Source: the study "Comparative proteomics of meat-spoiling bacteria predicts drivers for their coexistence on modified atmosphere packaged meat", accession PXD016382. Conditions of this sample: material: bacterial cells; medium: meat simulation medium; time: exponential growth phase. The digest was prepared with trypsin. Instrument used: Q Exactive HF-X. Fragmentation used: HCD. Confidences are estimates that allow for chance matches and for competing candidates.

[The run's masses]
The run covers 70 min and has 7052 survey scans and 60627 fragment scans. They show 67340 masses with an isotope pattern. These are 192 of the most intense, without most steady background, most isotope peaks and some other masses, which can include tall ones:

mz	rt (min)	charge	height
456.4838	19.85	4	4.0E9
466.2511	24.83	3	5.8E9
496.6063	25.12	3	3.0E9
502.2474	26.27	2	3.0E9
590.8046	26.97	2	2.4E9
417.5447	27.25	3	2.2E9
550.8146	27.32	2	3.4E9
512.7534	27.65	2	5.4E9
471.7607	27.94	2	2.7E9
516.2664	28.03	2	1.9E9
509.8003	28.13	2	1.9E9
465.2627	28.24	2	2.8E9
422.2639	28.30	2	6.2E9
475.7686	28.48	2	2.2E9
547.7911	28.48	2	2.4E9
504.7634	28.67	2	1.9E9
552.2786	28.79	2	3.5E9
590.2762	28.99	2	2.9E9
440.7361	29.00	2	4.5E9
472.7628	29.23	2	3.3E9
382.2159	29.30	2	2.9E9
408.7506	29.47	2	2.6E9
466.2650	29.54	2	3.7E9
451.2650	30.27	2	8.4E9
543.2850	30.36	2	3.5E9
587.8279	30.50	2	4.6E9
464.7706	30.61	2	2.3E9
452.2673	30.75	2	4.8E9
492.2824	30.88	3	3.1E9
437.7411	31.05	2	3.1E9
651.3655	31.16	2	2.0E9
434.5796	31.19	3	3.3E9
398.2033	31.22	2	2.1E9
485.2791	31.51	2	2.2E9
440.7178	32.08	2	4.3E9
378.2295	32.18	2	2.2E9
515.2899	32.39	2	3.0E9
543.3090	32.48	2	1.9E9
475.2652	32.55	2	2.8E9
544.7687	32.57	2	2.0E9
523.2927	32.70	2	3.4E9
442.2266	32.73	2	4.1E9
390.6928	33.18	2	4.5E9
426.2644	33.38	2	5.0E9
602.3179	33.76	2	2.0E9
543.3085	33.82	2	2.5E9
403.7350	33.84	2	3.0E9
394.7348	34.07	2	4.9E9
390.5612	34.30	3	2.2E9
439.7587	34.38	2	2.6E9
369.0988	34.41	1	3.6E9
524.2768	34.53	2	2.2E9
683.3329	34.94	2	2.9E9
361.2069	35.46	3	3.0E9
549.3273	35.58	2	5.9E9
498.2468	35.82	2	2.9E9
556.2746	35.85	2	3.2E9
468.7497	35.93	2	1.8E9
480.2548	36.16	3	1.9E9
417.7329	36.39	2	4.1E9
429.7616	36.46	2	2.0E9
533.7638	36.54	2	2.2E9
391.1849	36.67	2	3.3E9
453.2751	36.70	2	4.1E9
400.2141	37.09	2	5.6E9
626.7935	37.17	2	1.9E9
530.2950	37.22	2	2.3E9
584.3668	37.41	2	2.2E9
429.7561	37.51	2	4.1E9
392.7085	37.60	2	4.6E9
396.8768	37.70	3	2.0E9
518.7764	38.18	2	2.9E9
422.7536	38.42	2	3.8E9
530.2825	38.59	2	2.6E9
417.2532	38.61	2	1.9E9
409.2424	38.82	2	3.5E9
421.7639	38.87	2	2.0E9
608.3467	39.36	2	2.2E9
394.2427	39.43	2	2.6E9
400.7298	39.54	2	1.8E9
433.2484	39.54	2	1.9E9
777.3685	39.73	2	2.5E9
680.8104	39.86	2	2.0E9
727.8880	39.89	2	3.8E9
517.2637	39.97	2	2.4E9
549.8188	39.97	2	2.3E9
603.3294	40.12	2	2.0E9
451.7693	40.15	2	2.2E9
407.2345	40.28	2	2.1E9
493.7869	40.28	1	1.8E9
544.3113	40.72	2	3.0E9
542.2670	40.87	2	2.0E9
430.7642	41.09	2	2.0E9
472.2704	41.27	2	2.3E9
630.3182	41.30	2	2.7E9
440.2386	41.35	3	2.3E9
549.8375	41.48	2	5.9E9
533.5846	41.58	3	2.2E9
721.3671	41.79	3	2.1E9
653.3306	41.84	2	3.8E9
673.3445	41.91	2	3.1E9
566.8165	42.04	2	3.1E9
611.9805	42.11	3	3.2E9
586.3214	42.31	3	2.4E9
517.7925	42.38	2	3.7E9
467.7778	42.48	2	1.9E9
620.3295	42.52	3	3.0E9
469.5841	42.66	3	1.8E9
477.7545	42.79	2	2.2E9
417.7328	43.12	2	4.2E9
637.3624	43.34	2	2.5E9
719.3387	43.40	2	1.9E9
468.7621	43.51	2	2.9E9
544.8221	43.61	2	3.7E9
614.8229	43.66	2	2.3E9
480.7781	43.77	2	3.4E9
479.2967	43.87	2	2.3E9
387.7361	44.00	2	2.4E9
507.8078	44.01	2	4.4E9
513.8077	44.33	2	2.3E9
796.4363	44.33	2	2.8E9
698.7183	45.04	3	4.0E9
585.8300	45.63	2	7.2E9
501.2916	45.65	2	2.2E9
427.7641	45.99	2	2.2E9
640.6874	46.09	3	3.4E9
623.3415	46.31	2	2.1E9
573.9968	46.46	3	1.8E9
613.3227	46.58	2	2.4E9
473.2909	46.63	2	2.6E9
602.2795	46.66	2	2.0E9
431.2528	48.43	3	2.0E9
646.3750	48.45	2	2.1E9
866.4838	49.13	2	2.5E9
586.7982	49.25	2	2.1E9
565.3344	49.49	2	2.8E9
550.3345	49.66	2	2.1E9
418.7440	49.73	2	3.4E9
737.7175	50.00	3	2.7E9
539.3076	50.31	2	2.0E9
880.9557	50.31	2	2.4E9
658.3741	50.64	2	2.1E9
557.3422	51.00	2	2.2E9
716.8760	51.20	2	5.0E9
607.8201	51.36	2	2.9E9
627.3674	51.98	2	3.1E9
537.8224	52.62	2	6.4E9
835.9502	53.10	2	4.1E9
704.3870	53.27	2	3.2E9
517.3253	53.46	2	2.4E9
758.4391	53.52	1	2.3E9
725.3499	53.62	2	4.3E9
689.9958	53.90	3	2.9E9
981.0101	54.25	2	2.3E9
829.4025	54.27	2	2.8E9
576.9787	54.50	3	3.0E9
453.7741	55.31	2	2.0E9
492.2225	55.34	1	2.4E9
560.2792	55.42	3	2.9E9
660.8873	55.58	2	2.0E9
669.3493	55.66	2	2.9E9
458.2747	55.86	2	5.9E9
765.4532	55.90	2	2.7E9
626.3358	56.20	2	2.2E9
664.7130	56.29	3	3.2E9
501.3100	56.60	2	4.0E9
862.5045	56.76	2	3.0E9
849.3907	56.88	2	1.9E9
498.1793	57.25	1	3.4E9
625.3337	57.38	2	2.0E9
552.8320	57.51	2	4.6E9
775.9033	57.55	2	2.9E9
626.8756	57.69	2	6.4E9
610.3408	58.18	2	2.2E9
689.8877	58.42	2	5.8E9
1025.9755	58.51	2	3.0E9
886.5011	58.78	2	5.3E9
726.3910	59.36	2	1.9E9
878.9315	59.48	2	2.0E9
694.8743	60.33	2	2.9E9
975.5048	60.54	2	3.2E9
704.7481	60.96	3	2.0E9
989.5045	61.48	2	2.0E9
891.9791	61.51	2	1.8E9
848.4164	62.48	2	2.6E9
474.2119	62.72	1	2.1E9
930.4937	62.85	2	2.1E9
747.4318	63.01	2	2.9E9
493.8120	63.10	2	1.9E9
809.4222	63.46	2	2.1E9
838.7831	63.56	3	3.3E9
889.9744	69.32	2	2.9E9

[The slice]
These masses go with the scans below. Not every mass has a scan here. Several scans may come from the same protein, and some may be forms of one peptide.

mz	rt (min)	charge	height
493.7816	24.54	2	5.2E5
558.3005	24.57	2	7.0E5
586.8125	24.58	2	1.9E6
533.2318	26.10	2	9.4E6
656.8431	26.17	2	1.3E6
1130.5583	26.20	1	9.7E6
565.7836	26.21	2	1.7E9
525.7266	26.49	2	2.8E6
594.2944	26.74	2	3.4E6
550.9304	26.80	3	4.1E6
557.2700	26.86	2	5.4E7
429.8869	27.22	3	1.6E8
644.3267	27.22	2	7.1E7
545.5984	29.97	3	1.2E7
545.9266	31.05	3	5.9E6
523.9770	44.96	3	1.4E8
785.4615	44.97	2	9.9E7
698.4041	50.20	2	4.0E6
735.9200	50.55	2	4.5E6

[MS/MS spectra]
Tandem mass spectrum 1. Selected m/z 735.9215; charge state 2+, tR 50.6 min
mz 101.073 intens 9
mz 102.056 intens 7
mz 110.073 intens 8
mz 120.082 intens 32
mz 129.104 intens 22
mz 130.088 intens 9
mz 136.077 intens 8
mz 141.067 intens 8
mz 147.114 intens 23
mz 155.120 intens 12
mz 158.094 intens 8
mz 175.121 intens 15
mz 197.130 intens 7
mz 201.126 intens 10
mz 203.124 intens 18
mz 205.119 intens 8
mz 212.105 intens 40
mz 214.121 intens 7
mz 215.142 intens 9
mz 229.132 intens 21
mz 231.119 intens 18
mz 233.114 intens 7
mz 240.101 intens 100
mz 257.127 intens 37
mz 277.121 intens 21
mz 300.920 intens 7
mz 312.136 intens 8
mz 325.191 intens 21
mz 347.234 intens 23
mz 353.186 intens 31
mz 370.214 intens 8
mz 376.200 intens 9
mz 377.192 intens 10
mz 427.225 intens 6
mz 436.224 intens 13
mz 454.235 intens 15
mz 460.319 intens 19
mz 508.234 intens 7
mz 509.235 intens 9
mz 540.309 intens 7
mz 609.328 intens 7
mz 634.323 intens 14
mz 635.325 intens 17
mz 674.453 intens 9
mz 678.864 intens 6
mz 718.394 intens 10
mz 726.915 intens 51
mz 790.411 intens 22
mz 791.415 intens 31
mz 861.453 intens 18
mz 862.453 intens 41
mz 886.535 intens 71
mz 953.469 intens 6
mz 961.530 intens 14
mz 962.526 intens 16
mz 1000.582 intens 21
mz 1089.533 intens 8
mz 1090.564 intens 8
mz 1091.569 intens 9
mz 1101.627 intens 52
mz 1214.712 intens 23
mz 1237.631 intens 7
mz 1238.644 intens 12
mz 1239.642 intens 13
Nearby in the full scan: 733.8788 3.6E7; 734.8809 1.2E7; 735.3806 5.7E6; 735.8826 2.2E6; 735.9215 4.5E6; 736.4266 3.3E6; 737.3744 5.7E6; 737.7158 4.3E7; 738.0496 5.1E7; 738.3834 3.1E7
Candidate: (cam)-QAITNPDTIISIK - low
Peak annotations: 240.101: b2-NH3 | 886.535: y8 | 1101.627: y10 | 726.915: precursor-H2O²⁺ | 212.105: internal NP | 257.127: b2 | 353.186: b3-NH3 | 1214.712: y11 | 347.234: y3 | 147.114: y1 | 129.104: y1-H2O | 229.132: a2 | 1000.582: y9 | 460.319: y4 | 454.235: b4-NH3 | 201.126: internal IS | 674.453: y6 | 130.088: y1-NH3 | 215.142: internal IT | 101.073: immonium Q | 158.094: a1 | 370.214: b3 | 540.309: internal PDTII | 197.130: internal IT-H2O | 427.225: internal PDTI

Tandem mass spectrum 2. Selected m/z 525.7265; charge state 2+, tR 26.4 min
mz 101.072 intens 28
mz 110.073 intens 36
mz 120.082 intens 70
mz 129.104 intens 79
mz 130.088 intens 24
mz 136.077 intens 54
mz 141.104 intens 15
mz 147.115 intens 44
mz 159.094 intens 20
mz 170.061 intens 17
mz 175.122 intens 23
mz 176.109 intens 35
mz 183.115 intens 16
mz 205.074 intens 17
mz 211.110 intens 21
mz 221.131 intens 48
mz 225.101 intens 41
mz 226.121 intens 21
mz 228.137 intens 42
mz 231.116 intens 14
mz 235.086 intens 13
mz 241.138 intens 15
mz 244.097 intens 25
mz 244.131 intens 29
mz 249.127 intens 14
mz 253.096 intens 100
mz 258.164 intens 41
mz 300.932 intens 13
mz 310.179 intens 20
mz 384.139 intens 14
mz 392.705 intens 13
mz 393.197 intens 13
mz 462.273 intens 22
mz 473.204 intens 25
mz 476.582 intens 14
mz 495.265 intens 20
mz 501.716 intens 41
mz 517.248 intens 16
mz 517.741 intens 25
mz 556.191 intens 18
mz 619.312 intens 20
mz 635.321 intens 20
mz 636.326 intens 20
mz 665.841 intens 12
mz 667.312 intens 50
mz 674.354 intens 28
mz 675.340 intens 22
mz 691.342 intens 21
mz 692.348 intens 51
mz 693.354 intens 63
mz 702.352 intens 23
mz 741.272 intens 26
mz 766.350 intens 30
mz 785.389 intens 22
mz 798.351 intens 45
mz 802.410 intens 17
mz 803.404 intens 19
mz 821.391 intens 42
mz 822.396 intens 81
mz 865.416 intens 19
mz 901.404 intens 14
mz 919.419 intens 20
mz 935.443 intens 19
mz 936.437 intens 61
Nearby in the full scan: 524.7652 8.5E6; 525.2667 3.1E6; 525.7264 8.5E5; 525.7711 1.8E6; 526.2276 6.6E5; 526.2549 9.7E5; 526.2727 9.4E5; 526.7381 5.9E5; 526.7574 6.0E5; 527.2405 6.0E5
Candidate: S(fo)HMGDANYK - low / (fo)-SHMGDANYK - low
The fragments leave the site open.
Peak annotations, taking the likeliest candidate: 253.096: b2 | 129.104: y1-H2O | 136.077: immonium Y | 667.312: y6 | 798.351: y7 | 147.115: y1 | 225.101: a2 | 110.073: immonium H | 741.272: b7 | 244.097: internal GDA | 130.088: y1-NH3 | 310.179: y2 | 495.265: y4 | 556.191: b5 | 384.139: b3 | 235.086: b2-H2O

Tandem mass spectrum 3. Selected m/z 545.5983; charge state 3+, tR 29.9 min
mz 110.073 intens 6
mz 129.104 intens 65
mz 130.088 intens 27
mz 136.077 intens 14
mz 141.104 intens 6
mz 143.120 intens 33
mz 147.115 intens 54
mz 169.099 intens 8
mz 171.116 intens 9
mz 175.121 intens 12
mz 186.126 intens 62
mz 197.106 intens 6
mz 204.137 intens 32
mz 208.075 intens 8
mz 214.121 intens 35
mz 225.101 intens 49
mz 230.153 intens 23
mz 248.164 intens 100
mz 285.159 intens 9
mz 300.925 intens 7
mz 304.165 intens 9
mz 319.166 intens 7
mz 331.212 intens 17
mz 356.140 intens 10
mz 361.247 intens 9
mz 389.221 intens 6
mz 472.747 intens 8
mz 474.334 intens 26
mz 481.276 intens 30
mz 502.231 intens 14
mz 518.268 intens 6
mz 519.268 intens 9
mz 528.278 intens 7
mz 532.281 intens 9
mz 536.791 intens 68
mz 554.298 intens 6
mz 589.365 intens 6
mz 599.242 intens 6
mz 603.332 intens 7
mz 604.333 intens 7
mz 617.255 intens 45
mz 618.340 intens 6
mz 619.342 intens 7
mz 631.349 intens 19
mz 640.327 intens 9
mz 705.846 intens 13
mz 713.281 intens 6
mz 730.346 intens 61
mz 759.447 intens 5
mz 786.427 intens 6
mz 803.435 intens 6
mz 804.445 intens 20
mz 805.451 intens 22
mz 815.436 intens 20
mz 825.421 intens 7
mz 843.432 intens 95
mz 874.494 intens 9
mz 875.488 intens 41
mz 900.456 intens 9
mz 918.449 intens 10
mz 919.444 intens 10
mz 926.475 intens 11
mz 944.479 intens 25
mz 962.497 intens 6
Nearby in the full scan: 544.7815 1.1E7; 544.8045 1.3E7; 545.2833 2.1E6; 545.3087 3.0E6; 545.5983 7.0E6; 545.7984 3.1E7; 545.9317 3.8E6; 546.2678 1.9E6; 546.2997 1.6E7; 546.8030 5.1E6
Candidate: SHMGDANYKVNVDGK - high
Peak annotations: 129.104: y1-H2O | 186.126: y2-H2O | 147.115: y1 | 225.101: b2 | 204.137: y2 | 130.088: y1-NH3 | 631.349: y6 | 136.077: immonium Y | 705.846: y13²⁺ | 356.140: b3 | 532.281: y5 | 640.327: y12²⁺ | 319.166: y3 | 197.106: a2 | 713.281: b7 | 554.298: y10²⁺ | 110.073: immonium H | 759.447: y7

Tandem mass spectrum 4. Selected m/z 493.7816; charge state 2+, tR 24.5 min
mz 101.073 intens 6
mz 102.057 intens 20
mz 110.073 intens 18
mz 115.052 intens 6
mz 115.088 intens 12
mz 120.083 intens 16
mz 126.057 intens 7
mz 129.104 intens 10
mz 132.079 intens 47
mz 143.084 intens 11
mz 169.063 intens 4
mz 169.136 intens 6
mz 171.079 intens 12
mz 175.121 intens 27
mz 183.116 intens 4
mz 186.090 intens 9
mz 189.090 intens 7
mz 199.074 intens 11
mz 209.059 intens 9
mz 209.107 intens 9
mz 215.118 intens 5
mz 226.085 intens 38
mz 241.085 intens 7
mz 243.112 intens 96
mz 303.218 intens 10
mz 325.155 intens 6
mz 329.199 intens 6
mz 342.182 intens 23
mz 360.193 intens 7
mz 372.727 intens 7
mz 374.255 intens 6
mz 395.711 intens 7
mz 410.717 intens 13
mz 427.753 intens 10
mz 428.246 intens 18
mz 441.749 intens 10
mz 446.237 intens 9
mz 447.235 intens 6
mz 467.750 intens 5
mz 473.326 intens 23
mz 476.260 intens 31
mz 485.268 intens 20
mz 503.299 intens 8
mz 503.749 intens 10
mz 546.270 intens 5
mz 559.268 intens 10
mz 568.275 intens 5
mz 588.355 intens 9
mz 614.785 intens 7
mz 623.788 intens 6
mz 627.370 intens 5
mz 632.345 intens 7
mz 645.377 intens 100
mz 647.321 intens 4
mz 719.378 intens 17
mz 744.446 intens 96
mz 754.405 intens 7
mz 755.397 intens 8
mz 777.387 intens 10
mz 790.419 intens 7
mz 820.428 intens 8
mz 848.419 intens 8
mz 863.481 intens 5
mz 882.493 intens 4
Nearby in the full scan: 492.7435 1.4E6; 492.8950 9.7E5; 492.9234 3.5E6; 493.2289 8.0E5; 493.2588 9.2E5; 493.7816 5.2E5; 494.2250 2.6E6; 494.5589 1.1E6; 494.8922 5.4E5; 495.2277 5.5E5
Candidate: NQVGDVAKR - high
Peak annotations: 645.377: y6 | 243.112: b2 | 744.446: y7 | 226.085: b2-NH3 | 175.121: y1 | 342.182: b3 | 473.326: y4 | 485.268: precursor-NH3²⁺ | 428.246: y8-NH3²⁺ | 427.753: y8-H2O²⁺ | 303.218: y2 | 588.355: y5 | 372.727: y7²⁺ | 374.255: y3 | 101.073: immonium Q | 325.155: b3-NH3 | 215.118: a2 | 627.370: y6-H2O

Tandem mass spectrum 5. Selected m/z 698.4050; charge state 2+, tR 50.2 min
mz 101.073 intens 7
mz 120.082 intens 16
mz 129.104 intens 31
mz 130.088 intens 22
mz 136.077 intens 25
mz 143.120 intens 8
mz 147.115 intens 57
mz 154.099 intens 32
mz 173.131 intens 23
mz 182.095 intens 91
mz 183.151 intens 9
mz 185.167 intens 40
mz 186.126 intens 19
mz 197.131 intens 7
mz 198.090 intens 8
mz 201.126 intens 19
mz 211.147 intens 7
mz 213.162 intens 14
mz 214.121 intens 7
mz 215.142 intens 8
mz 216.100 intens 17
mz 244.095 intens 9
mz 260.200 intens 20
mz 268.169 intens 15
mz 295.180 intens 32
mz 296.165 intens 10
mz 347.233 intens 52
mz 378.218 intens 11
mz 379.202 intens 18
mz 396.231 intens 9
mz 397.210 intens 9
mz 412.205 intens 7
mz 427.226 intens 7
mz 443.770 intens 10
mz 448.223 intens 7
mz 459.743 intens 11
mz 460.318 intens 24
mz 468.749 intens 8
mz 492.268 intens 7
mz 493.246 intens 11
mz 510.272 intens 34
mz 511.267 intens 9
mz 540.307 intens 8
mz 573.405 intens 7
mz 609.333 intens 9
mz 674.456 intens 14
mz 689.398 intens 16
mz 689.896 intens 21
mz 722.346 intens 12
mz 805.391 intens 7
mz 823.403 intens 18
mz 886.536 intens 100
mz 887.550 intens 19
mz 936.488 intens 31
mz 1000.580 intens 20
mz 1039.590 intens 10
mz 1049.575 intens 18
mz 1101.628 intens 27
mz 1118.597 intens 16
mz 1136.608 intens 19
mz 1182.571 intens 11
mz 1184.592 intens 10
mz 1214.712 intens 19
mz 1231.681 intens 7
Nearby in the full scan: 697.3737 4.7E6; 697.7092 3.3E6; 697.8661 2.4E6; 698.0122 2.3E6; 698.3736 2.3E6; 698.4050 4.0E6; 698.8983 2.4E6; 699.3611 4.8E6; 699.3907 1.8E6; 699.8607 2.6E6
Candidate: none found

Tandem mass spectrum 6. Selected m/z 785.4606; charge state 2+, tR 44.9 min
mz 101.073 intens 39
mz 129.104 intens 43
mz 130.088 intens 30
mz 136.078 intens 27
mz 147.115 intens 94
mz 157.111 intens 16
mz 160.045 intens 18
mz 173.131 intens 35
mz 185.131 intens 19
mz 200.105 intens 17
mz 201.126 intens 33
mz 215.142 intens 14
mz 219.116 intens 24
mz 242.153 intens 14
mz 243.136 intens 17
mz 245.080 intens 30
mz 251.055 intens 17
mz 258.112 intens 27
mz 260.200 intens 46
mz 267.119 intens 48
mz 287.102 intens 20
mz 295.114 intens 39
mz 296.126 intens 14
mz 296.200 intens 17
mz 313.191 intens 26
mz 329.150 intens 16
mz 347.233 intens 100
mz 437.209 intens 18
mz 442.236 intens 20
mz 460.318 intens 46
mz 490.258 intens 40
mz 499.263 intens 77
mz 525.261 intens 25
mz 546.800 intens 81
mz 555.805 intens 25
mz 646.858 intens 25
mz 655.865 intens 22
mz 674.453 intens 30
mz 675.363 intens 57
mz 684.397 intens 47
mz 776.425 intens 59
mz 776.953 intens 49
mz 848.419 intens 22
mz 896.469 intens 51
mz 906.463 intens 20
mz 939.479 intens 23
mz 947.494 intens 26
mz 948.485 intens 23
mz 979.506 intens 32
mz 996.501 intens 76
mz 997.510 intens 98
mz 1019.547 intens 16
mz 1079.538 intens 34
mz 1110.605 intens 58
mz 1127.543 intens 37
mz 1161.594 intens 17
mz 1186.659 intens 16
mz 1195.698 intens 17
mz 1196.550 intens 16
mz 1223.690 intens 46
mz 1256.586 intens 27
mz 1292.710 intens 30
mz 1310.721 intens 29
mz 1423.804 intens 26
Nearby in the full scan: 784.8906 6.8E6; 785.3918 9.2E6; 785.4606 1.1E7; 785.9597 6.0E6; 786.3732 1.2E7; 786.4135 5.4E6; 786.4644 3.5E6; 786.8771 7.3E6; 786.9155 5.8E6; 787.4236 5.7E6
Candidate: RQAITNPDTIISIK - fairly high
Peak annotations: 347.233: y3 | 997.510: b9 | 147.115: y1 | 546.800: b10-H2O²⁺ | 499.263: b9²⁺ | 1110.605: b10 | 896.469: b8 | 776.953: precursor-NH3²⁺ | 460.318: y4 | 1223.690: b11 | 260.200: y2 | 129.104: y1-H2O | 490.258: b9-H2O²⁺ | 101.073: immonium Q | 173.131: internal IS-CO | 201.126: internal IS | 979.506: b9-H2O | 130.088: y1-NH3 | 674.453: y6 | 1292.710: b12-H2O | 1310.721: b12 | 313.191: internal QAI | 1423.804: b13 | 555.805: b10²⁺ | 646.858: b12-H2O²⁺ | 655.865: b12²⁺ | 185.131: internal AI | 1195.698: a11 | 200.105: internal QA | 215.142: internal IT

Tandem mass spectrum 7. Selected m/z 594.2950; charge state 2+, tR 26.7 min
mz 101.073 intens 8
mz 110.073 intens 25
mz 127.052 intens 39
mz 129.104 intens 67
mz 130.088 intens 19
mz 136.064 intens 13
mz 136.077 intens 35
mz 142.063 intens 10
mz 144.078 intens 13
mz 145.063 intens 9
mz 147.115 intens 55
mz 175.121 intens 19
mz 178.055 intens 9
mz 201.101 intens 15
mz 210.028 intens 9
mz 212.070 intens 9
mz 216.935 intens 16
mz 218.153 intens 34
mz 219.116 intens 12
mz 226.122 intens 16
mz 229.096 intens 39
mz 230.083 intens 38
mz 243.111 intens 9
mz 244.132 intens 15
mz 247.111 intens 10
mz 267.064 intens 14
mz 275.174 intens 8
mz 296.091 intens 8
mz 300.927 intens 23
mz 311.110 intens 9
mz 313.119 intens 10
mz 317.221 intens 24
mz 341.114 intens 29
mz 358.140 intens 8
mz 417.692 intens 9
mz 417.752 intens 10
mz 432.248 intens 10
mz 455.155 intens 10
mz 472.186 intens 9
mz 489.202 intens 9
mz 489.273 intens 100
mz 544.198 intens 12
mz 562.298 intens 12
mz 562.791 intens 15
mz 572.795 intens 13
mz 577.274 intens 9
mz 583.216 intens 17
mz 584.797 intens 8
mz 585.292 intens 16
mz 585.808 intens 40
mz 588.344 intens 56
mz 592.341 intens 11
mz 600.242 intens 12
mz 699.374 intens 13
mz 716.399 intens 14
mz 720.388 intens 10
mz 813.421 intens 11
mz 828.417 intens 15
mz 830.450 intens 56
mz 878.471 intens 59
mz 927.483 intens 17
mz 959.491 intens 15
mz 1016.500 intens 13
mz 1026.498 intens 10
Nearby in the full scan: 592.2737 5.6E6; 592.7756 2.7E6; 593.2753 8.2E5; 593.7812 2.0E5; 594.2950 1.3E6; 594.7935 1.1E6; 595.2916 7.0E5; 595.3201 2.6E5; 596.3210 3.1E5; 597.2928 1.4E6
Candidate: (cam)-NGENQVGDVAK - medium
Peak annotations: 489.273: y5 | 129.104: y1-H2O | 830.450: y8 | 588.344: y6 | 147.115: y1 | 229.096: b2 | 218.153: y2 | 341.114: b3-NH3 | 317.221: y3 | 130.088: y1-NH3 | 583.216: b5-NH3 | 585.292: precursor-H2O²⁺ | 959.491: y9 | 201.101: a2 | 716.399: y7 | 144.078: a1 | 699.374: y7-NH3 | 1016.500: y10 | 600.242: b5 | 813.421: y8-NH3 | 455.155: b4-NH3 | 432.248: y4 | 243.111: internal NQ | 212.070: b2-NH3 | 472.186: b4 | 101.073: immonium Q | 358.140: b3

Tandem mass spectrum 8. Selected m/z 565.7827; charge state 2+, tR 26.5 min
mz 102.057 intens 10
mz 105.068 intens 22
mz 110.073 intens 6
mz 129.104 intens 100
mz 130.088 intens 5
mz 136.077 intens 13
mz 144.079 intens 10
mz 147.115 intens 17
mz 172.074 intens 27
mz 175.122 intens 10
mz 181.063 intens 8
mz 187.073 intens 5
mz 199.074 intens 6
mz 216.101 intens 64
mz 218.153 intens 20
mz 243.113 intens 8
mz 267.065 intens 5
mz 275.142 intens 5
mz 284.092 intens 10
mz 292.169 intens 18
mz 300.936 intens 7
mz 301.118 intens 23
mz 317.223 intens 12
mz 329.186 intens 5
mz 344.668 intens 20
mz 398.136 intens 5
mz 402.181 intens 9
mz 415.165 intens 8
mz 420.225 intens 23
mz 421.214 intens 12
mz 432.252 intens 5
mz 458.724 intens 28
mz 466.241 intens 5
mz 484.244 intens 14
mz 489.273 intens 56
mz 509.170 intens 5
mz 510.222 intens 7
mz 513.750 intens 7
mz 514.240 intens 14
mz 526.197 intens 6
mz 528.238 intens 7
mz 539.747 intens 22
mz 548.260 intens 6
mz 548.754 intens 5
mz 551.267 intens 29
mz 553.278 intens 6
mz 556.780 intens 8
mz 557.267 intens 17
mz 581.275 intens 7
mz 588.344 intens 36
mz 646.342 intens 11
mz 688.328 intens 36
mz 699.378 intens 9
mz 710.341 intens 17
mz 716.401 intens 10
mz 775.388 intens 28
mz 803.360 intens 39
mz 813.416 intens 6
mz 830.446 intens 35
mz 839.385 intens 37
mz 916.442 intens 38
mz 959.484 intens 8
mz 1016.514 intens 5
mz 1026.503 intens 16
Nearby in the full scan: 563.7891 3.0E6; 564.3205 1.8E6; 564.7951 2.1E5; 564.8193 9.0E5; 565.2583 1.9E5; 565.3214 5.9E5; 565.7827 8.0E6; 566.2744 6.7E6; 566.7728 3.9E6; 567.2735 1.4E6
Candidate: NGENQVGDVAK - high
Peak annotations: 129.104: y1-H2O | 489.273: y5 | 588.344: y6 | 830.446: y8 | 172.074: b2 | 301.118: b3 | 218.153: y2 | 557.267: precursor-NH3²⁺ | 147.115: y1 | 317.223: y3 | 144.079: a2 | 716.401: y7 | 284.092: b3-NH3 | 102.057: immonium E | 699.378: y7-NH3 | 556.780: precursor-H2O²⁺ | 415.165: b4 | 959.484: y9 | 813.416: y8-NH3 | 526.197: b5-NH3 | 1016.514: y10 | 130.088: y1-NH3 | 432.252: y4 | 398.136: b4-NH3

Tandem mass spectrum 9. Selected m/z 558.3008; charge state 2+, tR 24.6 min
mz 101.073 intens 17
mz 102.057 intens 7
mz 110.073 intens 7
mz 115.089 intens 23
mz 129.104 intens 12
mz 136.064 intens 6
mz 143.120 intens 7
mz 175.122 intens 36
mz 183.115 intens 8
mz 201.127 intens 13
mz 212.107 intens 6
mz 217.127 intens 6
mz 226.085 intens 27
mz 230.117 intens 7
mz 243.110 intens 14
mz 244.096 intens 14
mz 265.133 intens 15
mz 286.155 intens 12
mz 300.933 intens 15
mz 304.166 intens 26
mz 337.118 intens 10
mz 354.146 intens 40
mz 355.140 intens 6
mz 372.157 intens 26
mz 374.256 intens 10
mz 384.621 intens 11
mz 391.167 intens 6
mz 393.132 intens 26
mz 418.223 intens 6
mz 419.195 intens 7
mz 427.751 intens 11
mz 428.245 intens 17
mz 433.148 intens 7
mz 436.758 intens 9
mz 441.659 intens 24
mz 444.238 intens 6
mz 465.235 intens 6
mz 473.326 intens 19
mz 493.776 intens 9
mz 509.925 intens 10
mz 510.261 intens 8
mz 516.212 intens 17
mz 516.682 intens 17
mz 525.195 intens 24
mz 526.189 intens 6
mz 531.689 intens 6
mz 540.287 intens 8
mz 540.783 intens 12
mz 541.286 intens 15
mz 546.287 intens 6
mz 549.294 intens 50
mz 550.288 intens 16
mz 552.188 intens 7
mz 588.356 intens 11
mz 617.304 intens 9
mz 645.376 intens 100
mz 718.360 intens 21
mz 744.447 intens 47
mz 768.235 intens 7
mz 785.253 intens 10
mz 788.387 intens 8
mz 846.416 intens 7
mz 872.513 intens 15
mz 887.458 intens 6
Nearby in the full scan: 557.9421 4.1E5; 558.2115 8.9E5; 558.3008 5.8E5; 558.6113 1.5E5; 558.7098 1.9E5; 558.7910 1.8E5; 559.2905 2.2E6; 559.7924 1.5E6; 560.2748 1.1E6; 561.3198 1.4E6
Compared with scan 4, this peptide measures about 129.04 Da heavier. Recurring here: scan 4's y1, y3, y4, y5, y6 and y7. Shifted by that mass: scan 4's b2 to 372.157 (b3 here).
Candidate: ENQVGDVAKR - high
Peak annotations: 645.376: y6 | 549.294: precursor-H2O²⁺ | 744.447: y7 | 354.146: b3-H2O | 175.122: y1 | 226.085: b2-H2O | 372.157: b3 | 473.326: y4 | 428.245: y8-NH3²⁺ | 101.073: immonium Q | 872.513: y8 | 243.110: internal NQ | 244.096: b2 | 427.751: y8-H2O²⁺ | 588.356: y5 | 374.256: y3 | 436.758: y8²⁺ | 493.776: y9²⁺ | 102.057: a1

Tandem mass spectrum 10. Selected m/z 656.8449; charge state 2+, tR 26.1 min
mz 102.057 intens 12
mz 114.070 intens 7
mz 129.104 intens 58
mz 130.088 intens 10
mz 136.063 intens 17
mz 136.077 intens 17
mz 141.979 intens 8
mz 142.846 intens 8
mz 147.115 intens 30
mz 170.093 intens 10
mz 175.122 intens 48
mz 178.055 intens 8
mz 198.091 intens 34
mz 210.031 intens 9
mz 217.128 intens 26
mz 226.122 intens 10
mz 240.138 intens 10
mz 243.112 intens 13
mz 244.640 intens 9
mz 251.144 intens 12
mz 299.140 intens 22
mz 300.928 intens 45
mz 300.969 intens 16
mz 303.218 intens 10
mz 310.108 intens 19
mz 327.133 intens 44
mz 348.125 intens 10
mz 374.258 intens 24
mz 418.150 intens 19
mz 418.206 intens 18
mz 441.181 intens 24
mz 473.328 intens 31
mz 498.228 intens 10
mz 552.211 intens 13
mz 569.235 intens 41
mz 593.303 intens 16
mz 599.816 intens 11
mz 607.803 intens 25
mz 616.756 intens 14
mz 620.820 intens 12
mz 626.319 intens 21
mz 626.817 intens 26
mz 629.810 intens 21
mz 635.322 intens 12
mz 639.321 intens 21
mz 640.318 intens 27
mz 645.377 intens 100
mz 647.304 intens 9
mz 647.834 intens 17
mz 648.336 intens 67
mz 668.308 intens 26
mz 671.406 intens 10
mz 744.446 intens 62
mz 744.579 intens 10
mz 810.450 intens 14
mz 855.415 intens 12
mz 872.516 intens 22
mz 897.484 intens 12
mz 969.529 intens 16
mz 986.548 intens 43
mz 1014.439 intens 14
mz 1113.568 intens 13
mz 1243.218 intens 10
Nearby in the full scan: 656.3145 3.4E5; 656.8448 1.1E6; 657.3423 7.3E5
Against scan 9, this peptide measures about 197.09 Da heavier. Shared peaks include that scan's y1, y3, y4, y6, y7 and y8. Moved by the same mass: scan 9's b2 to 441.181 (b4 here), b3 to 569.235 (b5 here).
Candidate: (+26)-NGENQVGDVAKR - medium
Peak annotations: 645.377: y6 | 648.336: precursor-NH3²⁺ | 744.446: y7 | 175.122: y1 | 327.133: b3 | 986.548: y9 | 569.235: b5 | 198.091: b2 | 473.328: y4 | 640.318: a6 | 668.308: b6 | 374.258: y3 | 441.181: b4 | 872.516: y8 | 299.140: a3 | 310.108: b3-NH3 | 647.834: precursor-H2O²⁺ | 969.529: y9-NH3 | 243.112: internal NQ | 552.211: b5-NH3 | 102.057: immonium E | 303.218: y2 | 170.093: a2

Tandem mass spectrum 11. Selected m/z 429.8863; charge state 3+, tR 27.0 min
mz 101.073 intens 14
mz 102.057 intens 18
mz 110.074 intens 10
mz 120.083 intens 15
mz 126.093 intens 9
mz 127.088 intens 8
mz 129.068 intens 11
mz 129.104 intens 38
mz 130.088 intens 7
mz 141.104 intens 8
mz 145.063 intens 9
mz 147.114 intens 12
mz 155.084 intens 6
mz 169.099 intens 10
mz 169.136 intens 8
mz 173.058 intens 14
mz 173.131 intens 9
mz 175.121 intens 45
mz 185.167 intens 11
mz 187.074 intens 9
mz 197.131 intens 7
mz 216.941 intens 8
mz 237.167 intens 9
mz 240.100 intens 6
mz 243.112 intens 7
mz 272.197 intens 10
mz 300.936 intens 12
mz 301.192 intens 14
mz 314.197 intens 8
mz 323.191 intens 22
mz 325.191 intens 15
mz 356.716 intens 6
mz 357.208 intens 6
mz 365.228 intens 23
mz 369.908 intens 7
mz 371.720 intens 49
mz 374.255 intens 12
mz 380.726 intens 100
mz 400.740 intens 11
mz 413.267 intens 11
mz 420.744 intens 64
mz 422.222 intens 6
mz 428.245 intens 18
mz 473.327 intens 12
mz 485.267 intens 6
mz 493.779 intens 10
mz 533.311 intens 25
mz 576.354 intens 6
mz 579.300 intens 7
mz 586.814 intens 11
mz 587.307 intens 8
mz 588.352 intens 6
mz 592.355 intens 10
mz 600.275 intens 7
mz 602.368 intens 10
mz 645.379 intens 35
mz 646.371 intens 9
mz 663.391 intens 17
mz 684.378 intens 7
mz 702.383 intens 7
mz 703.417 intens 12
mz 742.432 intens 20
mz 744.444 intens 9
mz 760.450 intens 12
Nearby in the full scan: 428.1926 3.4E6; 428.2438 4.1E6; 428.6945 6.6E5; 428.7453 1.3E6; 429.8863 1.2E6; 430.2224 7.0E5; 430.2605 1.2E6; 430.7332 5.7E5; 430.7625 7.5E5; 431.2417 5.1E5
Against scan 9, the neutral mass is about 172.05 Da heavier. The peaks in common include scan 9's y1, y3, y4, y5, y6, y7 and y9²⁺.
Candidate: N(deam)GENQVGDVAKR - high
Peak annotations: 175.121: y1 | 645.379: y6 | 323.191: y6²⁺ | 102.057: immonium E | 428.245: y8-NH3²⁺ | 173.058: b2 | 101.073: immonium Q | 473.327: y4 | 374.255: y3 | 586.814: y11²⁺ | 493.779: y9²⁺ | 744.444: y7 | 237.167: y4²⁺ | 145.063: a2 | 485.267: y9-NH3²⁺ | 588.352: y5

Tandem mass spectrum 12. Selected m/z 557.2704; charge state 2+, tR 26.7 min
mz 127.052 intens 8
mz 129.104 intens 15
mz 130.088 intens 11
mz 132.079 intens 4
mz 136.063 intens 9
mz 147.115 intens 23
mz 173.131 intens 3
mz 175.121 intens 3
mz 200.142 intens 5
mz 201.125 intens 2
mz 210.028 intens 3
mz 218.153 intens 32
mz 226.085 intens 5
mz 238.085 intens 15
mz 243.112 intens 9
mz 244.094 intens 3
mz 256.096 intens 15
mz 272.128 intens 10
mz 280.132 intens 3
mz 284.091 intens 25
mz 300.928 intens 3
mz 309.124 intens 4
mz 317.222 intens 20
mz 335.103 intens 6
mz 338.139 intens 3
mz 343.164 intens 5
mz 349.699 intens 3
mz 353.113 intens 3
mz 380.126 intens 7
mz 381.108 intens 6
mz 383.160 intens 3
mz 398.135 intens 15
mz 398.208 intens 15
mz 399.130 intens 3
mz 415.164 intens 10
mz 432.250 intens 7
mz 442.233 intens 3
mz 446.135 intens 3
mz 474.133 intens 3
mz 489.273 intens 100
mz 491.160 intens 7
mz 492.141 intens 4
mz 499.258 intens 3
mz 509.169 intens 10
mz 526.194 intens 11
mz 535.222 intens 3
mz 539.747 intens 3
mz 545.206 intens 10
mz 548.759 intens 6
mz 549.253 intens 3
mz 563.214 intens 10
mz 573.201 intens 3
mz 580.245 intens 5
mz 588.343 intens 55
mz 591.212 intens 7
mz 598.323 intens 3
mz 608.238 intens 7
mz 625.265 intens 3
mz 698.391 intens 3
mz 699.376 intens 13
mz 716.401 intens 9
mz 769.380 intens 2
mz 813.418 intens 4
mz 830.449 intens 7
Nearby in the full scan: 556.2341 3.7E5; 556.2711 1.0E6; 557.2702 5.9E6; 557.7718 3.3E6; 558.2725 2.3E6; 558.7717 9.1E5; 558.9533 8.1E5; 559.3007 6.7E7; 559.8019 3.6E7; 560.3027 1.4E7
Compared with scan 8, the neutral mass is about 17.02 Da lighter. Recurring here: that scan's y1, y2, y3, y4, y5, y6, y7 and y8. Moved by the same mass: that scan's b3 to 284.091, b4 to 398.135.
Candidate: N(-nh3)GENQVGDVAK - medium
Peak annotations: 489.273: y5 | 588.343: y6 | 218.153: y2 | 284.091: b3 | 147.115: y1 | 317.222: y3 | 129.104: y1-H2O | 256.096: a3 | 398.135: b4 | 699.376: y7-NH3 | 130.088: y1-NH3 | 526.194: b5 | 509.169: b5-NH3 | 272.128: internal VGD | 243.112: internal NQ | 716.401: y7 | 127.052: a2 | 432.250: y4 | 608.238: b6-NH3 | 380.126: b4-H2O | 830.449: y8 | 381.108: b4-NH3 | 548.759: precursor-NH3²⁺ | 226.085: internal EN-H2O | 343.164: internal GDVA | 200.142: y2-H2O | 813.418: y8-NH3 | 698.391: y7-H2O | 349.699: y7-H2O²⁺ | 625.265: b6 | 244.094: internal EN | 201.125: y2-NH3

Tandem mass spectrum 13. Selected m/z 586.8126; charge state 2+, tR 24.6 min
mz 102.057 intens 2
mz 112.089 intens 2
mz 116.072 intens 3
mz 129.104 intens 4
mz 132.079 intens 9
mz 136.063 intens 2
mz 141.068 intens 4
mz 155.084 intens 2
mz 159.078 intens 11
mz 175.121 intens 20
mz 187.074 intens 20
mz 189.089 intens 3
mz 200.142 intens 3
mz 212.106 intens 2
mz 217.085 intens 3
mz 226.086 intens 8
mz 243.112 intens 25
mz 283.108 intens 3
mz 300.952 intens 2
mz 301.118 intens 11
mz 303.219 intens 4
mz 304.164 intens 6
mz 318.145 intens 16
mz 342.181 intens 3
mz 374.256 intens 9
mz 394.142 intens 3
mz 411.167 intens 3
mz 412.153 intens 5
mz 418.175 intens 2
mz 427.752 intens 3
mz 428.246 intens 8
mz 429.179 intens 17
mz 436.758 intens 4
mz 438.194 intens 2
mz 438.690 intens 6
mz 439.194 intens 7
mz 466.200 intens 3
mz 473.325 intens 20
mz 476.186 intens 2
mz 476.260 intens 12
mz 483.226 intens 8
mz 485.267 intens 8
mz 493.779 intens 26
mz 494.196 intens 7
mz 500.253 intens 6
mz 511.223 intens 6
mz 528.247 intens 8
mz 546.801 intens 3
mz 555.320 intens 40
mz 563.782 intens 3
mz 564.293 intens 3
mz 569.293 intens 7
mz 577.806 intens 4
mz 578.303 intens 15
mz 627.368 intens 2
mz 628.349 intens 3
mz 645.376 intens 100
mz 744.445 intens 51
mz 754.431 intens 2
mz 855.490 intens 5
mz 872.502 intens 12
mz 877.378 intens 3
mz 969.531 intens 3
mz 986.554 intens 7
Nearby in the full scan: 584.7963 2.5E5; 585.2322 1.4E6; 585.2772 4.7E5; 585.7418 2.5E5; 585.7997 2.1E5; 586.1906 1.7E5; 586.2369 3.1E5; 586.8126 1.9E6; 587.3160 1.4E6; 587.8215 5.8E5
Against scan 9, this peptide measures about 57.02 Da heavier. The two peak together, so the shorter may have broken off the longer in the ion source. Shared peaks include scan 9's y1, y3, y4, y6, y7, y8, y8²⁺ and y9²⁺. Shifted by that mass: that scan's b2 to 301.118 (b3 here), b3 to 429.179 (b4 here).
Candidate: GENQVGDVAKR - high
Peak annotations: 645.376: y6 | 744.445: y7 | 493.779: y9²⁺ | 243.112: internal NQ | 175.121: y1 | 187.074: b2 | 473.325: y4 | 429.179: b4 | 578.303: precursor-NH3²⁺ | 872.502: y8 | 301.118: b3 | 159.078: a2 | 374.256: y3 | 428.246: y8-NH3²⁺ | 485.267: y9-NH3²⁺ | 528.247: b5 | 986.554: y9 | 511.223: b5-NH3 | 500.253: a5 | 412.153: b4-NH3 | 855.490: y8-NH3 | 436.758: y8²⁺ | 303.219: y2 | 577.806: precursor-H2O²⁺ | 411.167: b4-H2O | 342.181: internal NQV | 427.752: y8-H2O²⁺ | 283.108: b3-H2O | 200.142: internal AK | 628.349: y6-NH3 | 969.531: y9-NH3 | 627.368: y6-H2O | 102.057: immonium E | 112.089: immonium R-NH3

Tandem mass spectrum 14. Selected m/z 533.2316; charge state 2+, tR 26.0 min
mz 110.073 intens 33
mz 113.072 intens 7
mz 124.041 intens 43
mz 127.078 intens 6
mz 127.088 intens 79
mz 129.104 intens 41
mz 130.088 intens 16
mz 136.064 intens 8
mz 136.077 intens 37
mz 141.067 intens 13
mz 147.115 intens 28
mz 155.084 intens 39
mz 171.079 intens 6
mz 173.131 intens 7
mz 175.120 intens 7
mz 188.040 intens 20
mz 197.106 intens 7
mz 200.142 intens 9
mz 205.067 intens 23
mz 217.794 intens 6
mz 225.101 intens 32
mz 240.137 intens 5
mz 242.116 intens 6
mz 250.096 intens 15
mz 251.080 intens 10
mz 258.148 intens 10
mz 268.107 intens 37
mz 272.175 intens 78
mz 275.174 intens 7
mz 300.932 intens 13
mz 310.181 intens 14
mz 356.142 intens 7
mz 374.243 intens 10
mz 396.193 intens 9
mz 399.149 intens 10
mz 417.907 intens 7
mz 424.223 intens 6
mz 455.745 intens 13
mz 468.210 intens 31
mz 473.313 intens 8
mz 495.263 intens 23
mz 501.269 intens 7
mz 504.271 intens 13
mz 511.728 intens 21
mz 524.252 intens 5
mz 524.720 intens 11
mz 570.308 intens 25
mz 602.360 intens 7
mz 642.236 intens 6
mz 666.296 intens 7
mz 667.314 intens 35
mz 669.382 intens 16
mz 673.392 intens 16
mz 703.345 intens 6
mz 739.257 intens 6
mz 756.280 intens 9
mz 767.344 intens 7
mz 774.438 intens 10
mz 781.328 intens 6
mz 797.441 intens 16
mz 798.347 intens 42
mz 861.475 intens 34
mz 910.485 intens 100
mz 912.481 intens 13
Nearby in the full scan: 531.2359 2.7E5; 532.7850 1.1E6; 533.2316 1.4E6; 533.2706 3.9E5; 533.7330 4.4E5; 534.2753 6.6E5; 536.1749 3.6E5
Candidate: (carb)-SHMGDANYK - fairly high
Peak annotations: 798.347: y7 | 129.104: y1-H2O | 136.077: immonium Y | 268.107: b2 | 667.314: y6 | 110.073: immonium H | 468.210: y8²⁺ | 147.115: y1 | 495.263: y4 | 130.088: y1-NH3 | 250.096: b2-H2O | 310.181: y2 | 524.720: precursor-NH3²⁺ | 399.149: b3 | 756.280: b7 | 424.223: y3 | 781.328: y7-NH3 | 739.257: b7-NH3 | 642.236: b6

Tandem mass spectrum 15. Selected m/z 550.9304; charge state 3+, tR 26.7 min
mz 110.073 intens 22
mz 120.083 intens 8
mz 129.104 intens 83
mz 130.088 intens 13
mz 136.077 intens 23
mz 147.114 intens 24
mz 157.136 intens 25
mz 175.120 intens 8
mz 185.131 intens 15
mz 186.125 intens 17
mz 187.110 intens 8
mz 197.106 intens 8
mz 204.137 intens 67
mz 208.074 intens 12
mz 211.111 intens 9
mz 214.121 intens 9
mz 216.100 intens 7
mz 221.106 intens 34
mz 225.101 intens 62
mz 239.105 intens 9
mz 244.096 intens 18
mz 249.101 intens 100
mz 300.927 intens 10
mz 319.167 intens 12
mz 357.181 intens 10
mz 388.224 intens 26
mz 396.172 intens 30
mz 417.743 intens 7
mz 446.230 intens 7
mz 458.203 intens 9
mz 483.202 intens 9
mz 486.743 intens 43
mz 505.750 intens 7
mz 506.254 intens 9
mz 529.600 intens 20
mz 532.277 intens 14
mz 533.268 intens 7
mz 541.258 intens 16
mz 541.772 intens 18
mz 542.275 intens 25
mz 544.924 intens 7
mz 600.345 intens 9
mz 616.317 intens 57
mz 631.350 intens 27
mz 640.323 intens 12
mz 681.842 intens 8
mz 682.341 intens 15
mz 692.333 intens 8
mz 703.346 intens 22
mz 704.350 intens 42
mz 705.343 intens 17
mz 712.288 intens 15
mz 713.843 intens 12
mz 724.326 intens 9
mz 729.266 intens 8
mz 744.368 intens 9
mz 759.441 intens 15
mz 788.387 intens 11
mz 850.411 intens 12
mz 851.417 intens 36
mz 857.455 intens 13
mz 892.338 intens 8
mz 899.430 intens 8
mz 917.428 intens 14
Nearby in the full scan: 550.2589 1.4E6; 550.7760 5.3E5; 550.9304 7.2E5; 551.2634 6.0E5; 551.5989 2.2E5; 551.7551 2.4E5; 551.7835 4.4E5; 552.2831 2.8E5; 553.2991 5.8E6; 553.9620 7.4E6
Relative to scan 3, this peptide measures about 16.00 Da heavier. Recurring here: that scan's b2, y1, y2, y3, y5, y6, y7 and y12²⁺. Moved by the same mass, divided by the ion's charge: scan 3's b7 to 729.266, y13²⁺ to 713.843.
Candidate: SHM(ox)GDANYKVNVDGK - high
Peak annotations: 129.104: y1-H2O | 204.137: y2 | 225.101: b2 | 631.350: y6 | 147.114: y1 | 136.077: immonium Y | 110.073: immonium H | 529.600: precursor-CH4SO³⁺ | 244.096: internal GDA | 186.125: y2-H2O | 759.441: y7 | 532.277: y5 | 130.088: y1-NH3 | 713.843: y13²⁺ | 640.323: y12²⁺ | 319.167: y3 | 724.326: b13²⁺ | 892.338: b8 | 729.266: b7 | 187.110: y2-NH3 | 681.842: y13-CH4SO²⁺ | 197.106: a2 | 544.924: precursor-H2O³⁺

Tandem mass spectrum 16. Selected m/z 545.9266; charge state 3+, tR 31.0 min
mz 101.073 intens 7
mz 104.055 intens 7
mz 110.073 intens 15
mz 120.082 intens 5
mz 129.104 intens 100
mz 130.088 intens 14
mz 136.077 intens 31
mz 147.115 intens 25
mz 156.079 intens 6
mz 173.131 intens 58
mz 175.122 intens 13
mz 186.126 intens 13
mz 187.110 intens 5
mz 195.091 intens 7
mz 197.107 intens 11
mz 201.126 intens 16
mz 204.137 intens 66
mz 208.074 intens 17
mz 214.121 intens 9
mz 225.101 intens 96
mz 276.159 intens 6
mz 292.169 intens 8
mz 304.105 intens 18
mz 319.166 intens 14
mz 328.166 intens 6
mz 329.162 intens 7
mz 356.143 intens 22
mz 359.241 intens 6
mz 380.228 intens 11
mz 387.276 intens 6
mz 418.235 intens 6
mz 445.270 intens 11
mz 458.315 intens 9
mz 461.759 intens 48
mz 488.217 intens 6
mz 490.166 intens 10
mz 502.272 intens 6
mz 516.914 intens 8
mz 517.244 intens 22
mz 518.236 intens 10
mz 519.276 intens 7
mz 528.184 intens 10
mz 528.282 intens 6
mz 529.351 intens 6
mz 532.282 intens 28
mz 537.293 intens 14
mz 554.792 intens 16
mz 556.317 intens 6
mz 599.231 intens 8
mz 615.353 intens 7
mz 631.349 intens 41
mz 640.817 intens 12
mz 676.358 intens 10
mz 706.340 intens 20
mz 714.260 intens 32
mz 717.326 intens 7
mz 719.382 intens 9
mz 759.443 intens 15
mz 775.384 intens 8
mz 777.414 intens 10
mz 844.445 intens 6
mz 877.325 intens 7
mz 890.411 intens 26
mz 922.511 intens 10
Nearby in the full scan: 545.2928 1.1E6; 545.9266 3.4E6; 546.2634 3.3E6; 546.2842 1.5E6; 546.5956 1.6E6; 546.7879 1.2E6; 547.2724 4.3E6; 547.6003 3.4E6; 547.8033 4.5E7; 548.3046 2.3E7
Compared with scan 3, the neutral mass is about 0.98 Da heavier. Recurring here: that scan's b2, b3, y1, y2, y3, y5, y6 and y7. Moved by the same mass, divided by the ion's charge: scan 3's b7 to 714.260, y10²⁺ to 554.792, y12²⁺ to 640.817, y13²⁺ to 706.340.
Candidate: SHMGDAN(deam)YKVNVDGK - high
Peak annotations: 129.104: y1-H2O | 225.101: b2 | 204.137: y2 | 461.759: y8²⁺ | 631.349: y6 | 714.260: b7 | 136.077: immonium Y | 532.282: y5 | 147.115: y1 | 356.143: b3 | 706.340: y13²⁺ | 554.792: y10²⁺ | 110.073: immonium H | 759.443: y7 | 130.088: y1-NH3 | 319.166: y3 | 186.126: y2-H2O | 640.817: y12²⁺ | 380.228: y7²⁺ | 197.107: a2 | 922.511: y8 | 214.121: internal VN | 599.231: b6 | 516.914: y14³⁺ | 292.169: internal YK | 877.325: b8 | 519.276: y9²⁺ | 104.055: immonium M | 418.235: y4 | 187.110: y2-NH3

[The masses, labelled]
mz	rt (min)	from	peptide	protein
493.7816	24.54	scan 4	NQVGDVAKR	dnaK
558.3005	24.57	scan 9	ENQVGDVAKR	dnaK
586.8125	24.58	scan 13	GENQVGDVAKR	dnaK
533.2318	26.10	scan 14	(carb)-SHMGDANYK	dnaK
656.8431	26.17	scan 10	(+26)-NGENQVGDVAKR (uncertain)	dnaK, if the peptide is right
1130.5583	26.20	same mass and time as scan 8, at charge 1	NGENQVGDVAK	dnaK
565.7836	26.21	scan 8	NGENQVGDVAK	dnaK
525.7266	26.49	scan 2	S(fo)HMGDANYK (site uncertain)	dnaK
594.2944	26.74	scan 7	(cam)-NGENQVGDVAK (uncertain)	dnaK, if the peptide is right
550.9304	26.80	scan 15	SHM(ox)GDANYKVNVDGK	dnaK
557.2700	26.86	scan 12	N(-nh3)GENQVGDVAK (uncertain)	dnaK, if the peptide is right
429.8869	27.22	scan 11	N(deam)GENQVGDVAKR	dnaK
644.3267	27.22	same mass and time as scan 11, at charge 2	N(deam)GENQVGDVAKR	dnaK
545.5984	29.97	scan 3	SHMGDANYKVNVDGK	dnaK
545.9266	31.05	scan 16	SHMGDAN(deam)YKVNVDGK	dnaK
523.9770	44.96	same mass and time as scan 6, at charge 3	RQAITNPDTIISIK	dnaK
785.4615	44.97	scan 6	RQAITNPDTIISIK	dnaK
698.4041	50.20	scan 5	unknown	-
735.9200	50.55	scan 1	(cam)-QAITNPDTIISIK (only a guess)	dnaK, if the peptide is right

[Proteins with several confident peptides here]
- Scans 2, 3, 4, 6, 8, 9, 11, 13, 14, 15 and 16: 8 peptides of Chaperone protein DnaK (dnaK, A0AB35FWL2). These scans cover residues 44-83 of its 614 residues. Scans 1, 7, 10 and 12 may belong here too.